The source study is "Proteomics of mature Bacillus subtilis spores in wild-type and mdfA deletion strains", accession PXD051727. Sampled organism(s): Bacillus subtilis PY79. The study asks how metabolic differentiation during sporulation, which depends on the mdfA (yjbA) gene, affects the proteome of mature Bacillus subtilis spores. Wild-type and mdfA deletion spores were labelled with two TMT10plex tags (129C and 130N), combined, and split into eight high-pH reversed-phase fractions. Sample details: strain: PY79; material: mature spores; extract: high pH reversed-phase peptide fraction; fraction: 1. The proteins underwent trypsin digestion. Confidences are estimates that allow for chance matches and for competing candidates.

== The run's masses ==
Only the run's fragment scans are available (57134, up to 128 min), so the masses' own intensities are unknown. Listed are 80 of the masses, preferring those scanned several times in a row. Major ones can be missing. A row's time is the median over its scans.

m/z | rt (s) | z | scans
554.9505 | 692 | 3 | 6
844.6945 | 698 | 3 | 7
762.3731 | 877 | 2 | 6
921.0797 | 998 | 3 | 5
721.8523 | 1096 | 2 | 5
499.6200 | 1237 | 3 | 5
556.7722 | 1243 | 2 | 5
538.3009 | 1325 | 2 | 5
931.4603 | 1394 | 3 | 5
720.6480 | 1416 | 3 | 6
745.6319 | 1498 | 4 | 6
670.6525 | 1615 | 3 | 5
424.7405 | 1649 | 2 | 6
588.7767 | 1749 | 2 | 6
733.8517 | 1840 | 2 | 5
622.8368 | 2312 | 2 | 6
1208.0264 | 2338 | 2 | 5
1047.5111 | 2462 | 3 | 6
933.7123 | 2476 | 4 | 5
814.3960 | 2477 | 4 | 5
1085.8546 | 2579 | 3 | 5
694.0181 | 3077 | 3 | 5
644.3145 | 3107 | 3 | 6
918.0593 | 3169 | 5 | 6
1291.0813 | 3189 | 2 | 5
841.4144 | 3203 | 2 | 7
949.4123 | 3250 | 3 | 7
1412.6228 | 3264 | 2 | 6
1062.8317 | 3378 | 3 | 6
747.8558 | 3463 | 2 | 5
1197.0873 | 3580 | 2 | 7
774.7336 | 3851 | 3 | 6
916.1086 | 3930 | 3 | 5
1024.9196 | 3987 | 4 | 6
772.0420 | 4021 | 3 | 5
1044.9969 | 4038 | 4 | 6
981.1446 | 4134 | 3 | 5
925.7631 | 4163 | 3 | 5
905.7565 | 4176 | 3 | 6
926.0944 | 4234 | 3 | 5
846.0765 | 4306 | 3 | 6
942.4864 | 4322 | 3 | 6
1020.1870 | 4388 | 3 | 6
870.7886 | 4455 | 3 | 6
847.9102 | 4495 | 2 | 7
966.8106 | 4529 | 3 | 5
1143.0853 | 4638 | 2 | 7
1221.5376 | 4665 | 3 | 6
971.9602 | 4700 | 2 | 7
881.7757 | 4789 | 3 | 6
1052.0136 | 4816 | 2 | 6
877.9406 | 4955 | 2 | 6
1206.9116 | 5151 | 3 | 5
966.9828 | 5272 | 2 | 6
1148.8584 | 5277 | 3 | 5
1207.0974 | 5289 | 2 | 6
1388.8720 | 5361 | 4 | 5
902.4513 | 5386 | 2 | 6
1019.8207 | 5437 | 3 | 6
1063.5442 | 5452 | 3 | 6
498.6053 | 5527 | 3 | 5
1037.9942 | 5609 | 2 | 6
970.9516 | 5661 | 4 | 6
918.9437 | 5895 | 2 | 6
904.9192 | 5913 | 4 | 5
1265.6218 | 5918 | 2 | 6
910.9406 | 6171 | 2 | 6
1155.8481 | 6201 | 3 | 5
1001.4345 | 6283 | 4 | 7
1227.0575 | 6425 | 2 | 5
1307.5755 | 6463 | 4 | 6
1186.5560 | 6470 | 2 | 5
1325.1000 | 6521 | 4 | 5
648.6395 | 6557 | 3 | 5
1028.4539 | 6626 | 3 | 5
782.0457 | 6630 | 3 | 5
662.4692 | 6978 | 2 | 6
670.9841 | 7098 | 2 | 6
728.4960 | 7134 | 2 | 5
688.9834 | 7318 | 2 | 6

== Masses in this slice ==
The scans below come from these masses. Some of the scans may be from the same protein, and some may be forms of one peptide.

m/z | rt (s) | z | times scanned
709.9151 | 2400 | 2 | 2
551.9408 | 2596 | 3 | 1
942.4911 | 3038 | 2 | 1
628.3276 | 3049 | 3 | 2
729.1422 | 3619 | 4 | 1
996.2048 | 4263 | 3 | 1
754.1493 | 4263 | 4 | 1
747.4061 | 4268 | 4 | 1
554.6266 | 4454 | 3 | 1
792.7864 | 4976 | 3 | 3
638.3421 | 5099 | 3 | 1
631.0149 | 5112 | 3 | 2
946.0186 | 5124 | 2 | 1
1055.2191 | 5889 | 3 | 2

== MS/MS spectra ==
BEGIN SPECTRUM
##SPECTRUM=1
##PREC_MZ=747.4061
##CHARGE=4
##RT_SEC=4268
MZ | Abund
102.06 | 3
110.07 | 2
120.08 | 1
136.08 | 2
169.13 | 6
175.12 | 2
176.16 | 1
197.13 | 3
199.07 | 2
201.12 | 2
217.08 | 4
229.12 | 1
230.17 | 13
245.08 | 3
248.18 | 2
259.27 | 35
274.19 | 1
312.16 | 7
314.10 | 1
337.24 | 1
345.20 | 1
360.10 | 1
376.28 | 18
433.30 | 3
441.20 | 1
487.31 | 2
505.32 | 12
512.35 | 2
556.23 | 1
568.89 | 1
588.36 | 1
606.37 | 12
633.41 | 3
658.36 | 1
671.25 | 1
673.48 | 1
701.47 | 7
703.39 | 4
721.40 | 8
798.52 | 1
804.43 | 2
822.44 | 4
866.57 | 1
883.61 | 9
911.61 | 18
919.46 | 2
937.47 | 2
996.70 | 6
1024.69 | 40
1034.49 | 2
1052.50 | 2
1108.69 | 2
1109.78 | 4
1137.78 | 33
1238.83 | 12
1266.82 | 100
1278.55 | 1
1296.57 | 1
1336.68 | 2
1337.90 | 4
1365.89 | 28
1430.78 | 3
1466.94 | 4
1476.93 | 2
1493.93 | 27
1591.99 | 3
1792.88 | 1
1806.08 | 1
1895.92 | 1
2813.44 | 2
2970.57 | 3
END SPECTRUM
Peptide: [TMT6plex]-NK[TMT6plex]PILLEVEPVDEDDTDTEK[TMT6plex]
ID confidence: 0.99
Identified fragments:
376.28 y1
505.32 y2
606.37 y3
721.40 y4
822.44 y5
937.47 y6
1052.50 y7
1296.57 y9
701.47 b2
798.52 b3
911.61 b4
1024.69 b5
1137.78 b6
1266.82 b7
1365.89 b8
1591.99 b10
1806.08 b12
487.31 y2-18
588.36 y3-18
703.39 y4-18
804.43 y5-18
919.46 y6-18
1034.49 y7-18
1278.55 y9-18
1476.93 b9-18
673.48 a2
883.61 a4
996.70 a5
1109.78 a6
1238.83 a7
1337.90 a8
169.13 internal-PV-28
197.13 internal-PV
199.07 internal-DT-18
201.12 internal-EV-28
217.08 internal-DT
229.12 internal-EV
245.08 internal-DE
312.16 internal-PVD
360.10 internal-DED
441.20 internal-EPVD
556.23 internal-PVDED
671.25 internal-PVDEDD
102.06 imm E
230.17 intact tag

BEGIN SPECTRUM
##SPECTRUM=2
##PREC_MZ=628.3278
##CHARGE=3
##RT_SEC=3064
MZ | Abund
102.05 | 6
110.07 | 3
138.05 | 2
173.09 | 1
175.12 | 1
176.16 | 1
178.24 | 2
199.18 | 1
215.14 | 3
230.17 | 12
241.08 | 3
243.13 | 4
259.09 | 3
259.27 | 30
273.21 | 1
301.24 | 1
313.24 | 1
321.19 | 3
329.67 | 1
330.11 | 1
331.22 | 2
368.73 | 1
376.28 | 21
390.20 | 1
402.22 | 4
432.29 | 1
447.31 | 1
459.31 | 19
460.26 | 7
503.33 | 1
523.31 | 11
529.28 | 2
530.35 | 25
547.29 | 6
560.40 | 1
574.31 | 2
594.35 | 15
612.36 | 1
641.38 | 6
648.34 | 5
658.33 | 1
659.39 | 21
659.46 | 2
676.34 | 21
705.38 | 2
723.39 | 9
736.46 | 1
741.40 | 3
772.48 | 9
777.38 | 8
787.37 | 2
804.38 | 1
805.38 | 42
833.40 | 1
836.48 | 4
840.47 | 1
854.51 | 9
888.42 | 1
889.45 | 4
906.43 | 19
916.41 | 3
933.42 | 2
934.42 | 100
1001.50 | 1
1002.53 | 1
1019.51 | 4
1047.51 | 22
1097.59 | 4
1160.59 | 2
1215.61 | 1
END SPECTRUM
Peptide: [TMT6plex]-TESEEEILEAM[Oxidation]K[TMT6plex]
ID confidence: 0.99
Identified fragments:
376.28 y1
523.31 y2
594.35 y3
723.39 y4
836.48 y5
331.22 b1
460.26 b2
547.29 b3
676.34 b4
805.38 b5
934.42 b6
1047.51 b7
1160.59 b8
459.31 y2-64
530.35 y3-64
659.39 y4-64
705.38 y4-18
772.48 y5-64
529.28 b3-18
658.33 b4-18
787.37 b5-18
916.41 b6-18
648.34 a4
777.38 a5
906.43 a6
1019.51 a7
215.14 internal-EI-28
241.08 internal-EE-18
243.13 internal-EI
259.09 internal-EE
102.05 imm E
230.17 intact tag

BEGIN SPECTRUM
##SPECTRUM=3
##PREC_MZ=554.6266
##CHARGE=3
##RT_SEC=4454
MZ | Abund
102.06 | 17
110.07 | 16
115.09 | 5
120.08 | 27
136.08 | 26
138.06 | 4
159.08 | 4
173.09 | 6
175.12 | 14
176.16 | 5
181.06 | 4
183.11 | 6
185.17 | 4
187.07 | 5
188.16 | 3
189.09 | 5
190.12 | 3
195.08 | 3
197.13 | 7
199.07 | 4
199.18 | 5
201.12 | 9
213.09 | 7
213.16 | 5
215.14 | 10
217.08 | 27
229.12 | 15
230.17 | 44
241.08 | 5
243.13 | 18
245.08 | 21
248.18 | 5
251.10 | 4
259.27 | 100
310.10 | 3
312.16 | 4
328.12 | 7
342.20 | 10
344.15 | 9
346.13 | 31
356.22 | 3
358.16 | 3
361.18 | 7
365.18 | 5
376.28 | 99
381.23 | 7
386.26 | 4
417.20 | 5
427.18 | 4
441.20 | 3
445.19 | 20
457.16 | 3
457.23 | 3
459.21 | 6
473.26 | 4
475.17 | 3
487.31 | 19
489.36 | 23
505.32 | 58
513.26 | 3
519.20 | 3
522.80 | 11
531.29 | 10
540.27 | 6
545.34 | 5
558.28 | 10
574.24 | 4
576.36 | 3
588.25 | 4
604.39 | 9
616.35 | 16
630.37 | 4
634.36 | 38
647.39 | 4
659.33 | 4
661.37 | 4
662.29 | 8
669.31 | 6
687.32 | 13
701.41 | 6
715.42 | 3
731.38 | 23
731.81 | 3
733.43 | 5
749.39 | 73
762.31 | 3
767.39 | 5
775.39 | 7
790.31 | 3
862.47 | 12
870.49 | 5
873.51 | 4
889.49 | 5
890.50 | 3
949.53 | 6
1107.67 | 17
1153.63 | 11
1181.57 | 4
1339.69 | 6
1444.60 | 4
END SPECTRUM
Peptide: TDEVLEIIDEEK[TMT6plex]
ID confidence: 0.99
Identified fragments:
376.28 y1
505.32 y2
634.36 y3
749.39 y4
862.47 y5
217.08 b2
346.13 b3
445.19 b4
558.28 b5
687.32 b6
487.31 y2-18
616.35 y3-18
731.38 y4-18
199.07 b2-18
328.12 b3-18
427.18 b4-18
540.27 b5-18
669.31 b6-18
189.09 a2
417.20 a4
659.33 a6
185.17 internal-VL-28
201.12 internal-EV-28
213.16 internal-VL
215.14 internal-LE-28
229.12 internal-EV
243.13 internal-LE
245.08 internal-DE
342.20 internal-EVL
344.15 internal-DEV
356.22 internal-LEI
358.16 internal-IDE
457.23 internal-DEVL
102.06 imm E
230.17 intact tag

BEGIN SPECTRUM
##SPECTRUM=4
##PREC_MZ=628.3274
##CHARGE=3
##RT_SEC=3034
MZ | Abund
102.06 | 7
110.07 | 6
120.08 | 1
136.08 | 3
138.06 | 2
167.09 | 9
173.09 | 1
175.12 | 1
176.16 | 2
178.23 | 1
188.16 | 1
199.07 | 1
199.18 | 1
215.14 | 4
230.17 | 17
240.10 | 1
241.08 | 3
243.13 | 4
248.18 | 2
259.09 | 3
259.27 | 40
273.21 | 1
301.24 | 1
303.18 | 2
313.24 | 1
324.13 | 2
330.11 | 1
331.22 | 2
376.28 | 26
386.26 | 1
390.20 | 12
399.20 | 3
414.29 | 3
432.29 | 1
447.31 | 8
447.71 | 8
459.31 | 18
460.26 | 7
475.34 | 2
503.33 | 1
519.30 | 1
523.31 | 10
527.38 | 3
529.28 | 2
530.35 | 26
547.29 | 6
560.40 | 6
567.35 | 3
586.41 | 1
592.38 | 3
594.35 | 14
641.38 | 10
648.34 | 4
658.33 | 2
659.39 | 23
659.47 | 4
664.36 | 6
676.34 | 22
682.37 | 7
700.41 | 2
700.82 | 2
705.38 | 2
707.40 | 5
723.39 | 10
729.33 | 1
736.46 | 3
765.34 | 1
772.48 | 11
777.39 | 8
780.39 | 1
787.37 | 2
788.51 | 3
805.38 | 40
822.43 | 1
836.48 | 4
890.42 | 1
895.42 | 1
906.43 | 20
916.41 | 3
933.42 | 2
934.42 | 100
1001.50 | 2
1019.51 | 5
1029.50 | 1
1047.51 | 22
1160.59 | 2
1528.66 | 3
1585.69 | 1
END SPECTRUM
The same precursor as scan 2. Recurring here: that scan's b6, b7, b8, y1, y2, y3, y4 and y5.
Peptide: [TMT6plex]-TESEEEILEAM[Oxidation]K[TMT6plex]
ID confidence: 0.99
Identified fragments:
376.28 y1
523.31 y2
594.35 y3
723.39 y4
836.48 y5
331.22 b1
460.26 b2
547.29 b3
676.34 b4
805.38 b5
934.42 b6
1047.51 b7
1160.59 b8
459.31 y2-64
530.35 y3-64
659.39 y4-64
705.38 y4-18
772.48 y5-64
529.28 b3-18
658.33 b4-18
787.37 b5-18
916.41 b6-18
1029.50 b7-18
519.30 a3
648.34 a4
777.39 a5
906.43 a6
1019.51 a7
215.14 internal-EI-28
241.08 internal-EE-18
243.13 internal-EI
259.09 internal-EE
102.06 imm E
230.17 intact tag

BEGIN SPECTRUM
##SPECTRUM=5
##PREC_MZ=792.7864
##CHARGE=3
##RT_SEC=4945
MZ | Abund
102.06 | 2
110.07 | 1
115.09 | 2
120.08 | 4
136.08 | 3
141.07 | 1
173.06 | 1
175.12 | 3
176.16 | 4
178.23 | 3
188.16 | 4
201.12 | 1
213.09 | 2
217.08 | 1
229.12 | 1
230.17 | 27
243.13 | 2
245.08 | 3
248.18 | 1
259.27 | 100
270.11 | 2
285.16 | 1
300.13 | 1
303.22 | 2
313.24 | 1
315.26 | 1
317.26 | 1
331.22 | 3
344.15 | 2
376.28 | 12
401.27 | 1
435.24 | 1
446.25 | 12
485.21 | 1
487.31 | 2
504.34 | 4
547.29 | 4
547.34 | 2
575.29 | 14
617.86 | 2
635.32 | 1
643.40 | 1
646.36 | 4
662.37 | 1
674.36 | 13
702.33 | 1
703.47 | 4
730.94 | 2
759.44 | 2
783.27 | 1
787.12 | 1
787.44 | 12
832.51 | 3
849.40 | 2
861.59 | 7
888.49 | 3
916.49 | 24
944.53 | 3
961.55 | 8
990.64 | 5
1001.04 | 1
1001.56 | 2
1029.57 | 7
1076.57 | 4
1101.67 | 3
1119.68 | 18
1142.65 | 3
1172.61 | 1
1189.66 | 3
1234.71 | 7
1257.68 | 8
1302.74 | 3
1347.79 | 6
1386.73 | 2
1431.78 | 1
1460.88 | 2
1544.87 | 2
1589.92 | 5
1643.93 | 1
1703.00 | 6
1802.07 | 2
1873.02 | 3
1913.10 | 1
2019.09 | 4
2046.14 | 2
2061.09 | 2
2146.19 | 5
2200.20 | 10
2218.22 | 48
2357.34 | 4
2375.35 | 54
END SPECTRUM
Peptide: [TMT6plex]-TDEVLEIIDEEK[TMT6plex]QK[TMT6plex]
ID confidence: 0.99
Identified fragments:
376.28 y1
504.34 y2
861.59 y3
990.64 y4
1119.68 y5
1234.71 y6
617.86 y6^2
1347.79 y7
1460.88 y8
730.94 y8^2
1589.92 y9
1703.00 y10
1802.07 y11
2046.14 y13
331.22 b1
446.25 b2
575.29 b3
674.36 b4
787.44 b5
916.49 b6
1029.57 b7
1142.65 b8
1257.68 b9
1386.73 b10
1873.02 b12
1001.04 b13^2
487.31 y2-17
1101.67 y5-18
1913.10 y12-18
303.22 a1
547.29 a3
646.36 a4
888.49 a6
787.12 precursor-17^3
344.15 internal-DEV
102.06 imm E
230.17 intact tag

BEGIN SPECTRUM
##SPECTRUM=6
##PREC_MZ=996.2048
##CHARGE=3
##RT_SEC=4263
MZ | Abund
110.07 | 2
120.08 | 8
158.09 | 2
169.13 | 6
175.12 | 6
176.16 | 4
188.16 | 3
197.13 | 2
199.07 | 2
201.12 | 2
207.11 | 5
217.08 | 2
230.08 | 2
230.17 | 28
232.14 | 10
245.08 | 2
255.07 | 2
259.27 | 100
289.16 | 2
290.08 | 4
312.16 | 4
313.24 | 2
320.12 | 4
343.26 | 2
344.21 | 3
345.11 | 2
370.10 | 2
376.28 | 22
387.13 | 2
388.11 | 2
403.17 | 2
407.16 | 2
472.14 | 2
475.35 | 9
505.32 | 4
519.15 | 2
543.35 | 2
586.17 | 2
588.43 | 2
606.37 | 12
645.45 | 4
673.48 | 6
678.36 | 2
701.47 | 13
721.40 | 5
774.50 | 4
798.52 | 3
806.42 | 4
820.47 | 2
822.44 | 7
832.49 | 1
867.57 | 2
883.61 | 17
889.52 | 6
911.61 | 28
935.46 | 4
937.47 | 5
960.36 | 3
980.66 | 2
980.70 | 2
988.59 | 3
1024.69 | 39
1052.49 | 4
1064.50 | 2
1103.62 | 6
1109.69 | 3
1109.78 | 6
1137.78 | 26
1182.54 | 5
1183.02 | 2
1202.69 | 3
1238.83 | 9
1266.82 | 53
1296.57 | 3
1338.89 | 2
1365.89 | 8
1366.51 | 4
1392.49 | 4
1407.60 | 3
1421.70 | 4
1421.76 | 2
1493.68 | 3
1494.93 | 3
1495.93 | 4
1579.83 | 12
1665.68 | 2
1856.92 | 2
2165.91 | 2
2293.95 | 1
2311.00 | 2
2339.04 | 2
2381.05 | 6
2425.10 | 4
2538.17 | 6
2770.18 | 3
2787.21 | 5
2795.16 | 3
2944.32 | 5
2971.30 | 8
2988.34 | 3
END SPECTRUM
Same neutral mass as scan 1, in a different charge state and at about the same time. Recurring here: that scan's y1, y2, y3, y4, y5, y6, y7 and y9.
Peptide: [TMT6plex]-NK[TMT6plex]PILLEVEPVDEDDTDTEK[TMT6plex]
ID confidence: 0.99
Identified fragments:
376.28 y1
505.32 y2
606.37 y3
721.40 y4
822.44 y5
937.47 y6
1052.49 y7
1296.57 y9
344.21 b1
701.47 b2
798.52 b3
911.61 b4
1024.69 b5
1137.78 b6
1266.82 b7
1365.89 b8
1494.93 b9
673.48 a2
883.61 a4
1109.78 a6
1238.83 a7
312.16 internal-PVD
230.17 intact tag
1495.93 b9 13C

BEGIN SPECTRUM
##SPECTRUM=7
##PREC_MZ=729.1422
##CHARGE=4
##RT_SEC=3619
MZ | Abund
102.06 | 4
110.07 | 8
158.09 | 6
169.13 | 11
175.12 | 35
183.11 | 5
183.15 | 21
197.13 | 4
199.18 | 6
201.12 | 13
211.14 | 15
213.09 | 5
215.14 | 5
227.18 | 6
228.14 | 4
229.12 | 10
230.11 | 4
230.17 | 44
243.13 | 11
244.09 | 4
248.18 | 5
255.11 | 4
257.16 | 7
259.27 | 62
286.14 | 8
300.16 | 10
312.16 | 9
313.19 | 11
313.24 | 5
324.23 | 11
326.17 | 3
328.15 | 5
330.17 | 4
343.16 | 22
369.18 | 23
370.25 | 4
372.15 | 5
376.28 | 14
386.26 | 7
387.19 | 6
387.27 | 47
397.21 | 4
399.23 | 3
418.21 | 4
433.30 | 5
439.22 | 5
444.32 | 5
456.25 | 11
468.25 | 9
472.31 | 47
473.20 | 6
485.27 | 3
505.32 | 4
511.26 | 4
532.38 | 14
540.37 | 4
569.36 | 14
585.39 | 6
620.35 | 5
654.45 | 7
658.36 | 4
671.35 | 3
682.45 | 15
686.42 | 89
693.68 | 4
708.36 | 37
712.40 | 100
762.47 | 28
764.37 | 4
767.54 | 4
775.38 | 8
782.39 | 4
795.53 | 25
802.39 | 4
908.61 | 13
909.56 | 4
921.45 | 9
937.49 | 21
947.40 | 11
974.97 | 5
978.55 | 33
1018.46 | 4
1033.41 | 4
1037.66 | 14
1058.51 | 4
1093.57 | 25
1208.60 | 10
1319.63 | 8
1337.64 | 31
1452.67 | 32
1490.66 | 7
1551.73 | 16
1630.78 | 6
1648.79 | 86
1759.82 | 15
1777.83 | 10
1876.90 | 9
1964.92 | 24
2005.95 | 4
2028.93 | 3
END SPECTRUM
Peptide: NK[TMT6plex]PILLEVEPVDEDDTDTEK[TMT6plex]R
ID confidence: 0.99
Identified fragments:
175.12 y1
532.38 y2
762.47 y4
978.55 y6
1093.57 y7
1208.60 y8
1337.64 y9
1452.67 y10
1551.73 y11
1648.79 y12
1777.83 y13
1876.90 y14
2005.95 y15
472.31 b2
569.36 b3
682.45 b4
795.53 b5
908.61 b6
1037.66 b7
158.09 y1-17
1319.63 y9-18
1630.78 y12-18
1759.82 y13-18
444.32 a2
654.45 a4
767.54 a5
312.16 internal-PVD
324.23 internal-PIL
326.17 internal-VEP
102.06 imm E
230.17 intact tag

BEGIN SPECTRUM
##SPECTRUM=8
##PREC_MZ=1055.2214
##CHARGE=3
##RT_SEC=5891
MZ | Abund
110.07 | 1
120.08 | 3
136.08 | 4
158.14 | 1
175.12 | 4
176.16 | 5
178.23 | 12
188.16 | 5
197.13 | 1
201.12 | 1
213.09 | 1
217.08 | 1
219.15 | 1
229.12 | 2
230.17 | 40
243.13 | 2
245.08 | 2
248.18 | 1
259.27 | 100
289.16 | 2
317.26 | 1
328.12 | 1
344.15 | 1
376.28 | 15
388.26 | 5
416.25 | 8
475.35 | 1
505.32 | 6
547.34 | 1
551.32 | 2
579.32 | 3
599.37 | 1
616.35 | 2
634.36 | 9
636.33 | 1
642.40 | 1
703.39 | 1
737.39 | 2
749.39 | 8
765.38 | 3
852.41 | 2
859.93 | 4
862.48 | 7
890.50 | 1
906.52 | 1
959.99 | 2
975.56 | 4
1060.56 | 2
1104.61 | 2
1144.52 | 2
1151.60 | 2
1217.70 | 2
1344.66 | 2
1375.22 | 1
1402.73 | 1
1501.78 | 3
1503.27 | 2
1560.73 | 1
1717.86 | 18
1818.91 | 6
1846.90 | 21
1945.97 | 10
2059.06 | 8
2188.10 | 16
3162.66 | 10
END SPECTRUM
Peptide: [TMT6plex]-WYGESYEK[TMT6plex]TDEVLEIIDEEK[TMT6plex] picked at isotope +1
ID confidence: 0.99
Identified fragments:
376.28 y1
505.32 y2
634.36 y3
749.39 y4
862.48 y5
975.56 y6
1104.61 y7
1217.70 y8
416.25 b1
579.32 b2
636.33 b3
765.38 b4
852.41 b5
1144.52 b7
1501.78 b8
1717.86 b10
1846.90 b11
1945.97 b12
2059.06 b13
2188.10 b14
616.35 y3-18
388.26 a1
551.32 a2
737.39 a4
1818.91 a11
3162.66 precursor
201.12 internal-EV-28
217.08 internal-ES
229.12 internal-EV
243.13 internal-LE
245.08 internal-DE
344.15 internal-DEV
703.39 internal-EK[TMT6plex]TD
136.08 imm Y
230.17 intact tag

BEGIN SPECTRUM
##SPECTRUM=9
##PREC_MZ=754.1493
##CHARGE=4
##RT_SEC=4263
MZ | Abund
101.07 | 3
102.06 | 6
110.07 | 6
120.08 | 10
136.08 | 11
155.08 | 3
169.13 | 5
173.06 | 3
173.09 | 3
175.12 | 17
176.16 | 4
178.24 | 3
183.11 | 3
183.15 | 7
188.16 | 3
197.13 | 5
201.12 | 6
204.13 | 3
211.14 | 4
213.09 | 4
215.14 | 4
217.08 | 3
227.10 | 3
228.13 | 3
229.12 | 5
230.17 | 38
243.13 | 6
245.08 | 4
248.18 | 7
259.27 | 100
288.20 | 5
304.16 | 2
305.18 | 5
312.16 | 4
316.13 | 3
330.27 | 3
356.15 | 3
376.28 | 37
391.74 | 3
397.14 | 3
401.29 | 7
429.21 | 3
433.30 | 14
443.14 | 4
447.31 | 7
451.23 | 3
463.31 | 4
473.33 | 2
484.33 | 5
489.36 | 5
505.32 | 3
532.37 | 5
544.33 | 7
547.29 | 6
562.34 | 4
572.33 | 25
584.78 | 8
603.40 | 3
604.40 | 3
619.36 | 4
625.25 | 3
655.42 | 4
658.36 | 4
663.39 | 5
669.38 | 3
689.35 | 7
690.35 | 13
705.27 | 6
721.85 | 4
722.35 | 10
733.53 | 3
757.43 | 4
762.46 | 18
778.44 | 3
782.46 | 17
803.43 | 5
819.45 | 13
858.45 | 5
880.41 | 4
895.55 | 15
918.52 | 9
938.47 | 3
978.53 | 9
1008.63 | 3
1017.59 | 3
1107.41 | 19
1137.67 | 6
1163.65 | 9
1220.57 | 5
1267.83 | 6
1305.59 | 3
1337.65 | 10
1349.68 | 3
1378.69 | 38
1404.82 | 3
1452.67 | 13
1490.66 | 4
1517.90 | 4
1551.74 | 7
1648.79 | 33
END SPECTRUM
Compared with scan 7, this peptide measures about 100.03 Da heavier. Shared peaks include scan 7's y1, y2, y4, y9, y10, y11 and y12. Shifted by that mass: that scan's b2 to 572.33, b3 to 669.38, b4 to 782.46, b5 to 895.55, b6 to 1008.63.
Peptide: [TMT6plex]-NK[Succinyl]PILLEVEPVDEDDTDTEK[TMT6plex]R
ID confidence: 0.90
Identified fragments:
175.12 y1
532.37 y2
762.46 y4
547.29 y7^2
1337.65 y9
1452.67 y10
1551.74 y11
1648.79 y12
572.33 b2
669.38 b3
782.46 b4
391.74 b4^2
895.55 b5
1008.63 b6
1137.67 b7
880.41 y13-18^2
544.33 a2
312.16 internal-PVD
102.06 imm E
230.17 intact tag

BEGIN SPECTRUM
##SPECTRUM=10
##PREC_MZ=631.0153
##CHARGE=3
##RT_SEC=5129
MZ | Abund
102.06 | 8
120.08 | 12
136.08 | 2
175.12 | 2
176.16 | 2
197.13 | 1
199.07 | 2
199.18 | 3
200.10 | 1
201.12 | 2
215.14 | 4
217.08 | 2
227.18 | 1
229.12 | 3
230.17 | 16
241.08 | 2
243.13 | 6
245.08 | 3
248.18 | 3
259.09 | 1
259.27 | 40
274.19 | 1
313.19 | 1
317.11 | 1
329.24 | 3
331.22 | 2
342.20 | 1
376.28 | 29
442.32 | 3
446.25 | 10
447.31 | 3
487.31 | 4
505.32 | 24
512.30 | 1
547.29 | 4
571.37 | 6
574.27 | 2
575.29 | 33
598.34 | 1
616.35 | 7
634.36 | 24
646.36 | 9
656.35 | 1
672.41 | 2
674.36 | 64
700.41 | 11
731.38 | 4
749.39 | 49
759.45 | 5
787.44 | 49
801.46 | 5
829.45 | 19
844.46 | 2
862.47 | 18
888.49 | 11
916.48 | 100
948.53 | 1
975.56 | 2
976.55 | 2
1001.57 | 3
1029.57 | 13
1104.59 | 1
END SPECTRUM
Compared with scan 3, the neutral mass is about 229.17 Da heavier. Recurring here: scan 3's y1, y2, y3, y4 and y5. Shifted by that mass: scan 3's b2 to 446.25, b3 to 575.29, b4 to 674.36, b5 to 787.44, b6 to 916.48.
Peptide: [TMT6plex]-TDEVLEIIDEEK[TMT6plex]
ID confidence: 0.99
Identified fragments:
376.28 y1
505.32 y2
634.36 y3
749.39 y4
862.47 y5
975.56 y6
1104.59 y7
331.22 b1
446.25 b2
575.29 b3
674.36 b4
787.44 b5
916.48 b6
1029.57 b7
487.31 y2-18
616.35 y3-18
731.38 y4-18
844.46 y5-18
656.35 b4-18
547.29 a3
646.36 a4
759.45 a5
888.49 a6
1001.57 a7
199.18 internal-II-28
201.12 internal-EV-28
215.14 internal-LE-28
217.08 internal-DE-28
227.18 internal-II
229.12 internal-EV
241.08 internal-EE-18
243.13 internal-LE
245.08 internal-DE
259.09 internal-EE
342.20 internal-EVL
102.06 imm E
230.17 intact tag

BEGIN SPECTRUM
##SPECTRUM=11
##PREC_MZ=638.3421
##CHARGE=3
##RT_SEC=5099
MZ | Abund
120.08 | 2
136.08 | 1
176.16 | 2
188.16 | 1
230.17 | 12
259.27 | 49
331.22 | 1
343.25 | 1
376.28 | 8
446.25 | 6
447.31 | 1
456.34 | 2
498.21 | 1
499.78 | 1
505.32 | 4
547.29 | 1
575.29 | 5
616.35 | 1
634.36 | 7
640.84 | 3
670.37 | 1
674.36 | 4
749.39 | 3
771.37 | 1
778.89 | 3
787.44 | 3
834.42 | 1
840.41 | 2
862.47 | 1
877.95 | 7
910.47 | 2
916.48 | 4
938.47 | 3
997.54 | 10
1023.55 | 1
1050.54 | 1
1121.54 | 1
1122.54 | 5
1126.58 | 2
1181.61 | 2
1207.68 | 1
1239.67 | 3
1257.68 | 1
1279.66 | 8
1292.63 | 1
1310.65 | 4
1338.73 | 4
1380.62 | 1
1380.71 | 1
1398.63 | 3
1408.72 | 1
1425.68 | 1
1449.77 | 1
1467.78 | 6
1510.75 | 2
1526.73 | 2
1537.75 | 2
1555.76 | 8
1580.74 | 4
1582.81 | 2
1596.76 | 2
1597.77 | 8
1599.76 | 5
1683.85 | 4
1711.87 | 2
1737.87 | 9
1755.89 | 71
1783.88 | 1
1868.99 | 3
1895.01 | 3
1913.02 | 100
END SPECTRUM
Compared with scan 10, this peptide measures about 21.98 Da heavier. The peaks in common include scan 10's b2, b3, b4, b5, b6, y1, y2 and y3. Shifted by that mass: that scan's y4 to 771.37, y6 to 997.54, y7 to 1126.58.
Peptide: [TMT6plex]-TDEVLEIIDEEK[TMT6plex] with a sodium ion in place of a proton (+21.982 Da) (unlocalised)
ID confidence: 0.90
Identified fragments:
376.28 y1
505.32 y2
634.36 y3
771.37 y4
997.54 y6
1126.58 y7
1239.67 y8
1338.73 y9
1467.78 y10
1582.81 y11
331.22 b1
446.25 b2
575.29 b3
674.36 b4
787.44 b5
916.48 b6
1279.66 b9
1408.72 b10
1537.75 b11
616.35 y3-18
1449.77 y10-18
547.29 a3
1380.71 a10
1913.02 precursor
230.17 intact tag

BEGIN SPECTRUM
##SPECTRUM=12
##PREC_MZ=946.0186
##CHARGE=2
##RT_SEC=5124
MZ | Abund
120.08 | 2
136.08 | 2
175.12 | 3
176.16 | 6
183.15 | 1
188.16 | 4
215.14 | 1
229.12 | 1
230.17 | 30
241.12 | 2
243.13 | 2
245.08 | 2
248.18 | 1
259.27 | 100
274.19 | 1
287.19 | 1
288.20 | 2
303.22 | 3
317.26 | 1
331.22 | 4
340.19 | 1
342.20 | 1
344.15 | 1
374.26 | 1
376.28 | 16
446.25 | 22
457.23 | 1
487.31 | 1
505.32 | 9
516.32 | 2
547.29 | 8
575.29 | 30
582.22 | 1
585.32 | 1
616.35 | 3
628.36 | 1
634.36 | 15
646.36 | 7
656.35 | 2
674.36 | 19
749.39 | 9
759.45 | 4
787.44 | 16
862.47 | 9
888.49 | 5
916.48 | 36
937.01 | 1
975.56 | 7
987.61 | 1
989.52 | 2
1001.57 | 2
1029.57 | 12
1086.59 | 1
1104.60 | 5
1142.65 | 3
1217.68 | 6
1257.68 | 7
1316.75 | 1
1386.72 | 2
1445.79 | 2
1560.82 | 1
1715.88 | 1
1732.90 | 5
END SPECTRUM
Same neutral mass as scan 10, at another charge and at about the same time. Recurring here: scan 10's b7, y1, y2, y3, y4, y5, y6 and y7.
Peptide: [TMT6plex]-TDEVLEIIDEEK[TMT6plex]
ID confidence: 0.99
Identified fragments:
376.28 y1
505.32 y2
634.36 y3
749.39 y4
862.47 y5
975.56 y6
1104.60 y7
1217.68 y8
1316.75 y9
1445.79 y10
1560.82 y11
331.22 b1
446.25 b2
575.29 b3
674.36 b4
787.44 b5
916.48 b6
1029.57 b7
1142.65 b8
1257.68 b9
1386.72 b10
487.31 y2-18
616.35 y3-18
1086.59 y7-18
656.35 b4-18
303.22 a1
547.29 a3
646.36 a4
759.45 a5
888.49 a6
1001.57 a7
937.01 precursor-18^2
215.14 internal-LE-28
229.12 internal-EV
243.13 internal-LE
245.08 internal-DE
342.20 internal-EVL
344.15 internal-DEV
457.23 internal-DEVL
230.17 intact tag

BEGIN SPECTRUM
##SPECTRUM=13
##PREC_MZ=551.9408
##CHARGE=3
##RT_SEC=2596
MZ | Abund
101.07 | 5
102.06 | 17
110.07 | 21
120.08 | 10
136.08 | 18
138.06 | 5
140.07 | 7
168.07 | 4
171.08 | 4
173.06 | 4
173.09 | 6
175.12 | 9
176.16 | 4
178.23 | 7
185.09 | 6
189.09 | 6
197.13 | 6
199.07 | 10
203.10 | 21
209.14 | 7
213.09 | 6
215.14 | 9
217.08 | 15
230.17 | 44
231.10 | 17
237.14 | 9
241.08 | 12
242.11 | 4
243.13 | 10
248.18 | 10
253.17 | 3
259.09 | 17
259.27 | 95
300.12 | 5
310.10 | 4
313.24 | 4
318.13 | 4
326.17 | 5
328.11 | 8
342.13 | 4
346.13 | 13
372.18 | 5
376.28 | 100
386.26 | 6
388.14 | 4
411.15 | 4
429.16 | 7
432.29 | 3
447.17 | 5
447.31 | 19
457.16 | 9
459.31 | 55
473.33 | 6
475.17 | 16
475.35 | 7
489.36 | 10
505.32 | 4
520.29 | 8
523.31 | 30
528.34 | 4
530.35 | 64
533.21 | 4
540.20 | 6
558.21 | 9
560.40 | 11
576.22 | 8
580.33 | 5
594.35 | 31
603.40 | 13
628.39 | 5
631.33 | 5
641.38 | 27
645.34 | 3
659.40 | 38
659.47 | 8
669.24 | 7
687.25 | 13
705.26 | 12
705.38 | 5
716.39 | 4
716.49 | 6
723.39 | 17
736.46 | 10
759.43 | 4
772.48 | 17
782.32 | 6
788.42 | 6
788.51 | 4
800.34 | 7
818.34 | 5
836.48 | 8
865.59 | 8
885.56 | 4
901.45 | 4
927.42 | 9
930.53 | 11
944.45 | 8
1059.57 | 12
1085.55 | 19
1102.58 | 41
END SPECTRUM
Compared with scan 4, this peptide measures about 229.16 Da lighter. The peaks in common include scan 4's y1, y2, y3, y4 and y5. Moved by the same mass: that scan's b2 to 231.10, b3 to 318.13, b4 to 447.17, b5 to 576.22, b6 to 705.26.
Peptide: TESEEEILEAM[Oxidation]K[TMT6plex]
ID confidence: 0.99
Identified fragments:
376.28 y1
523.31 y2
594.35 y3
723.39 y4
836.48 y5
231.10 b2
318.13 b3
447.17 b4
576.22 b5
705.26 b6
818.34 b7
459.31 y2-64
530.35 y3-64
659.40 y4-64
705.38 y4-18
772.48 y5-64
885.56 y6-64
213.09 b2-18
300.12 b3-18
429.16 b4-18
558.21 b5-18
687.25 b6-18
800.34 b7-18
203.10 a2
328.11 internal-ESE-18
346.13 internal-ESE
372.18 internal-EEI
388.14 internal-EEE
475.17 internal-ESEE
102.06 imm E
230.17 intact tag

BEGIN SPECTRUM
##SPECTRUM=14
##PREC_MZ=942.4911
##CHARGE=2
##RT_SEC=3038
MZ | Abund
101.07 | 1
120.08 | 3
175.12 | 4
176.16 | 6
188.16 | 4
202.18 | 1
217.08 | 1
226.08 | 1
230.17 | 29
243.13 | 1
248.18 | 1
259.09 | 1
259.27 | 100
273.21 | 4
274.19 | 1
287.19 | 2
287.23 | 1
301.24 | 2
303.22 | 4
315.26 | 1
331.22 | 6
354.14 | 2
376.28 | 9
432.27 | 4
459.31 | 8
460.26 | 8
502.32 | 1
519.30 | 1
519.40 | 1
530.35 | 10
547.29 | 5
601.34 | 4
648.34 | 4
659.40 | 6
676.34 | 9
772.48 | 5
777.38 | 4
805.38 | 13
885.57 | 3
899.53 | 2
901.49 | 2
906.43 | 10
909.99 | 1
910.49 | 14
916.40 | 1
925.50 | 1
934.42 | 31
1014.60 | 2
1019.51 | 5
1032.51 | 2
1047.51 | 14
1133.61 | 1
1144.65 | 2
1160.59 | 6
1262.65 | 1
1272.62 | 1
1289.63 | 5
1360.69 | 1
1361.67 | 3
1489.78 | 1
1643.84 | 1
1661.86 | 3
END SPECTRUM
Peptide: [TMT6plex]-TESEEEILEAM[Oxidation]K[TMT6plex] picked at isotope +1
ID confidence: 0.99
Identified fragments:
376.28 y1
331.22 b1
460.26 b2
547.29 b3
676.34 b4
805.38 b5
934.42 b6
1047.51 b7
1160.59 b8
1289.63 b9
459.31 y2-64
530.35 y3-64
659.40 y4-64
772.48 y5-64
885.57 y6-64
1014.60 y7-64
303.22 a1
432.27 a2
519.30 a3
648.34 a4
777.38 a5
906.43 a6
1019.51 a7
909.99 precursor-64^2
230.17 intact tag
910.49 precursor-64^2 13C

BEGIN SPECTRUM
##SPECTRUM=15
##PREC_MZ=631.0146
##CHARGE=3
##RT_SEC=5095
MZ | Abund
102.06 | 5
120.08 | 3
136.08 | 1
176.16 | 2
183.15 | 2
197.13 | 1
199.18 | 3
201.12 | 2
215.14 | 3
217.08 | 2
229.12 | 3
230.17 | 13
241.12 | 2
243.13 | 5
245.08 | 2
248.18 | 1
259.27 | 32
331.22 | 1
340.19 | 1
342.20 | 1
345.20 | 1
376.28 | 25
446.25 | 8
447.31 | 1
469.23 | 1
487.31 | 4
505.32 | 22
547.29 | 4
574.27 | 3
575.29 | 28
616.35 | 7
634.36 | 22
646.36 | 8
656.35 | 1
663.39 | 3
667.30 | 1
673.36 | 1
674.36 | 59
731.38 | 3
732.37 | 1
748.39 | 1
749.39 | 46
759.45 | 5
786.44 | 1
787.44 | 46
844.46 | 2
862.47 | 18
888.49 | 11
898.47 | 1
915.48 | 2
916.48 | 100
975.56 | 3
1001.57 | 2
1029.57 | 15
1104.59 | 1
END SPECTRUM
Same neutral mass as scan 12, in a different charge state and at about the same time. The peaks in common include scan 12's b7, y1, y2, y3, y4, y5, y6 and y7.
Peptide: [TMT6plex]-TDEVLEIIDEEK[TMT6plex]
ID confidence: 0.99
Identified fragments:
376.28 y1
505.32 y2
634.36 y3
749.39 y4
862.47 y5
975.56 y6
1104.59 y7
331.22 b1
446.25 b2
575.29 b3
674.36 b4
787.44 b5
916.48 b6
1029.57 b7
487.31 y2-18
616.35 y3-18
731.38 y4-18
844.46 y5-18
656.35 b4-18
898.47 b6-18
547.29 a3
646.36 a4
759.45 a5
888.49 a6
1001.57 a7
201.12 internal-EV-28
215.14 internal-LE-28
217.08 internal-DE-28
229.12 internal-EV
243.13 internal-LE
245.08 internal-DE
342.20 internal-EVL
102.06 imm E
230.17 intact tag

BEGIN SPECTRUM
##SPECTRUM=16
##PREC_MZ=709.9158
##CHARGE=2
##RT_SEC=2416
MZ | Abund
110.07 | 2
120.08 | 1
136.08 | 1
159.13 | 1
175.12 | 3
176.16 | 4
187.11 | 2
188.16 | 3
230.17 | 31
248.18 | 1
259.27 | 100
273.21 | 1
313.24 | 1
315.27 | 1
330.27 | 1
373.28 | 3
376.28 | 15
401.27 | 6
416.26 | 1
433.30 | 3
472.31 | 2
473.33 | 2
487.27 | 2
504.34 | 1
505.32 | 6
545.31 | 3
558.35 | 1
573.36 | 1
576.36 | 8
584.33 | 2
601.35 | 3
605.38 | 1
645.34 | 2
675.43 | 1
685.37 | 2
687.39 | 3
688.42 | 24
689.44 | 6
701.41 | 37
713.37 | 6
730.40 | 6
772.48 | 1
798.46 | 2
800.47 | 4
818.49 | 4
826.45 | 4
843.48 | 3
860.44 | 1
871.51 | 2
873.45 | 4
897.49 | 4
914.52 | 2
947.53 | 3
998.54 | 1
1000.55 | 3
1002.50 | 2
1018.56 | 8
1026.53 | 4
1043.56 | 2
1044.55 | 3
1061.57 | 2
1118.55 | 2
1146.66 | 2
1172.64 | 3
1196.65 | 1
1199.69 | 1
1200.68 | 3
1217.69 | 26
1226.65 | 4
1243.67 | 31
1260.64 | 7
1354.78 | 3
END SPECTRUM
Peptide: no confident match
Part of the spectrum fits: [TMT6plex]-AGEASLDELQR/2 at m/z 709.38, with y1 175.12, y3 416.26, b3 487.27, y4 545.31, b5 645.34, b7 873.45, b8 1002.50

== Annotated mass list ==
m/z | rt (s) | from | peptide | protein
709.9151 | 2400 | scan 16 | no label | -
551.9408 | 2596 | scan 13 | TESEEEILEAM[Oxidation]K[TMT6plex] | yjbC
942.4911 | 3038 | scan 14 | [TMT6plex]-TESEEEILEAM[Oxidation]K[TMT6plex] picked at isotope +1 | yjbC
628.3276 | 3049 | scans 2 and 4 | [TMT6plex]-TESEEEILEAM[Oxidation]K[TMT6plex] | yjbC
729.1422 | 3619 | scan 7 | NK[TMT6plex]PILLEVEPVDEDDTDTEK[TMT6plex]R | yjbC
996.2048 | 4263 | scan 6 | [TMT6plex]-NK[TMT6plex]PILLEVEPVDEDDTDTEK[TMT6plex] | yjbC
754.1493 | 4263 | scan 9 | [TMT6plex]-NK[Succinyl]PILLEVEPVDEDDTDTEK[TMT6plex]R | yjbC
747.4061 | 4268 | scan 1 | [TMT6plex]-NK[TMT6plex]PILLEVEPVDEDDTDTEK[TMT6plex] | yjbC
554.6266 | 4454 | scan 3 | TDEVLEIIDEEK[TMT6plex] | yjbC
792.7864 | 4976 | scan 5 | [TMT6plex]-TDEVLEIIDEEK[TMT6plex]QK[TMT6plex] | yjbC
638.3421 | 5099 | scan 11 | [TMT6plex]-TDEVLEIIDEEK[TMT6plex] and a sodium ion in place of a proton (+21.982 Da), position not fixed by the fragments | yjbC
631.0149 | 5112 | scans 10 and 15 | [TMT6plex]-TDEVLEIIDEEK[TMT6plex] | yjbC
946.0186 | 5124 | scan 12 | [TMT6plex]-TDEVLEIIDEEK[TMT6plex] | yjbC
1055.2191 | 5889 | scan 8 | [TMT6plex]-WYGESYEK[TMT6plex]TDEVLEIIDEEK[TMT6plex] picked at isotope +1 | yjbC

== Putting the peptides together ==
- Scans 1, 2, 3, 4, 5, 6, 7, 8, 9, 10, 11, 12, 13, 14 and 15: 6 peptides of Putative acetyltransferase YjbC (yjbC, O31601). These scans cover residues 80-100, 139-150 and 164-185 of its 192 residues.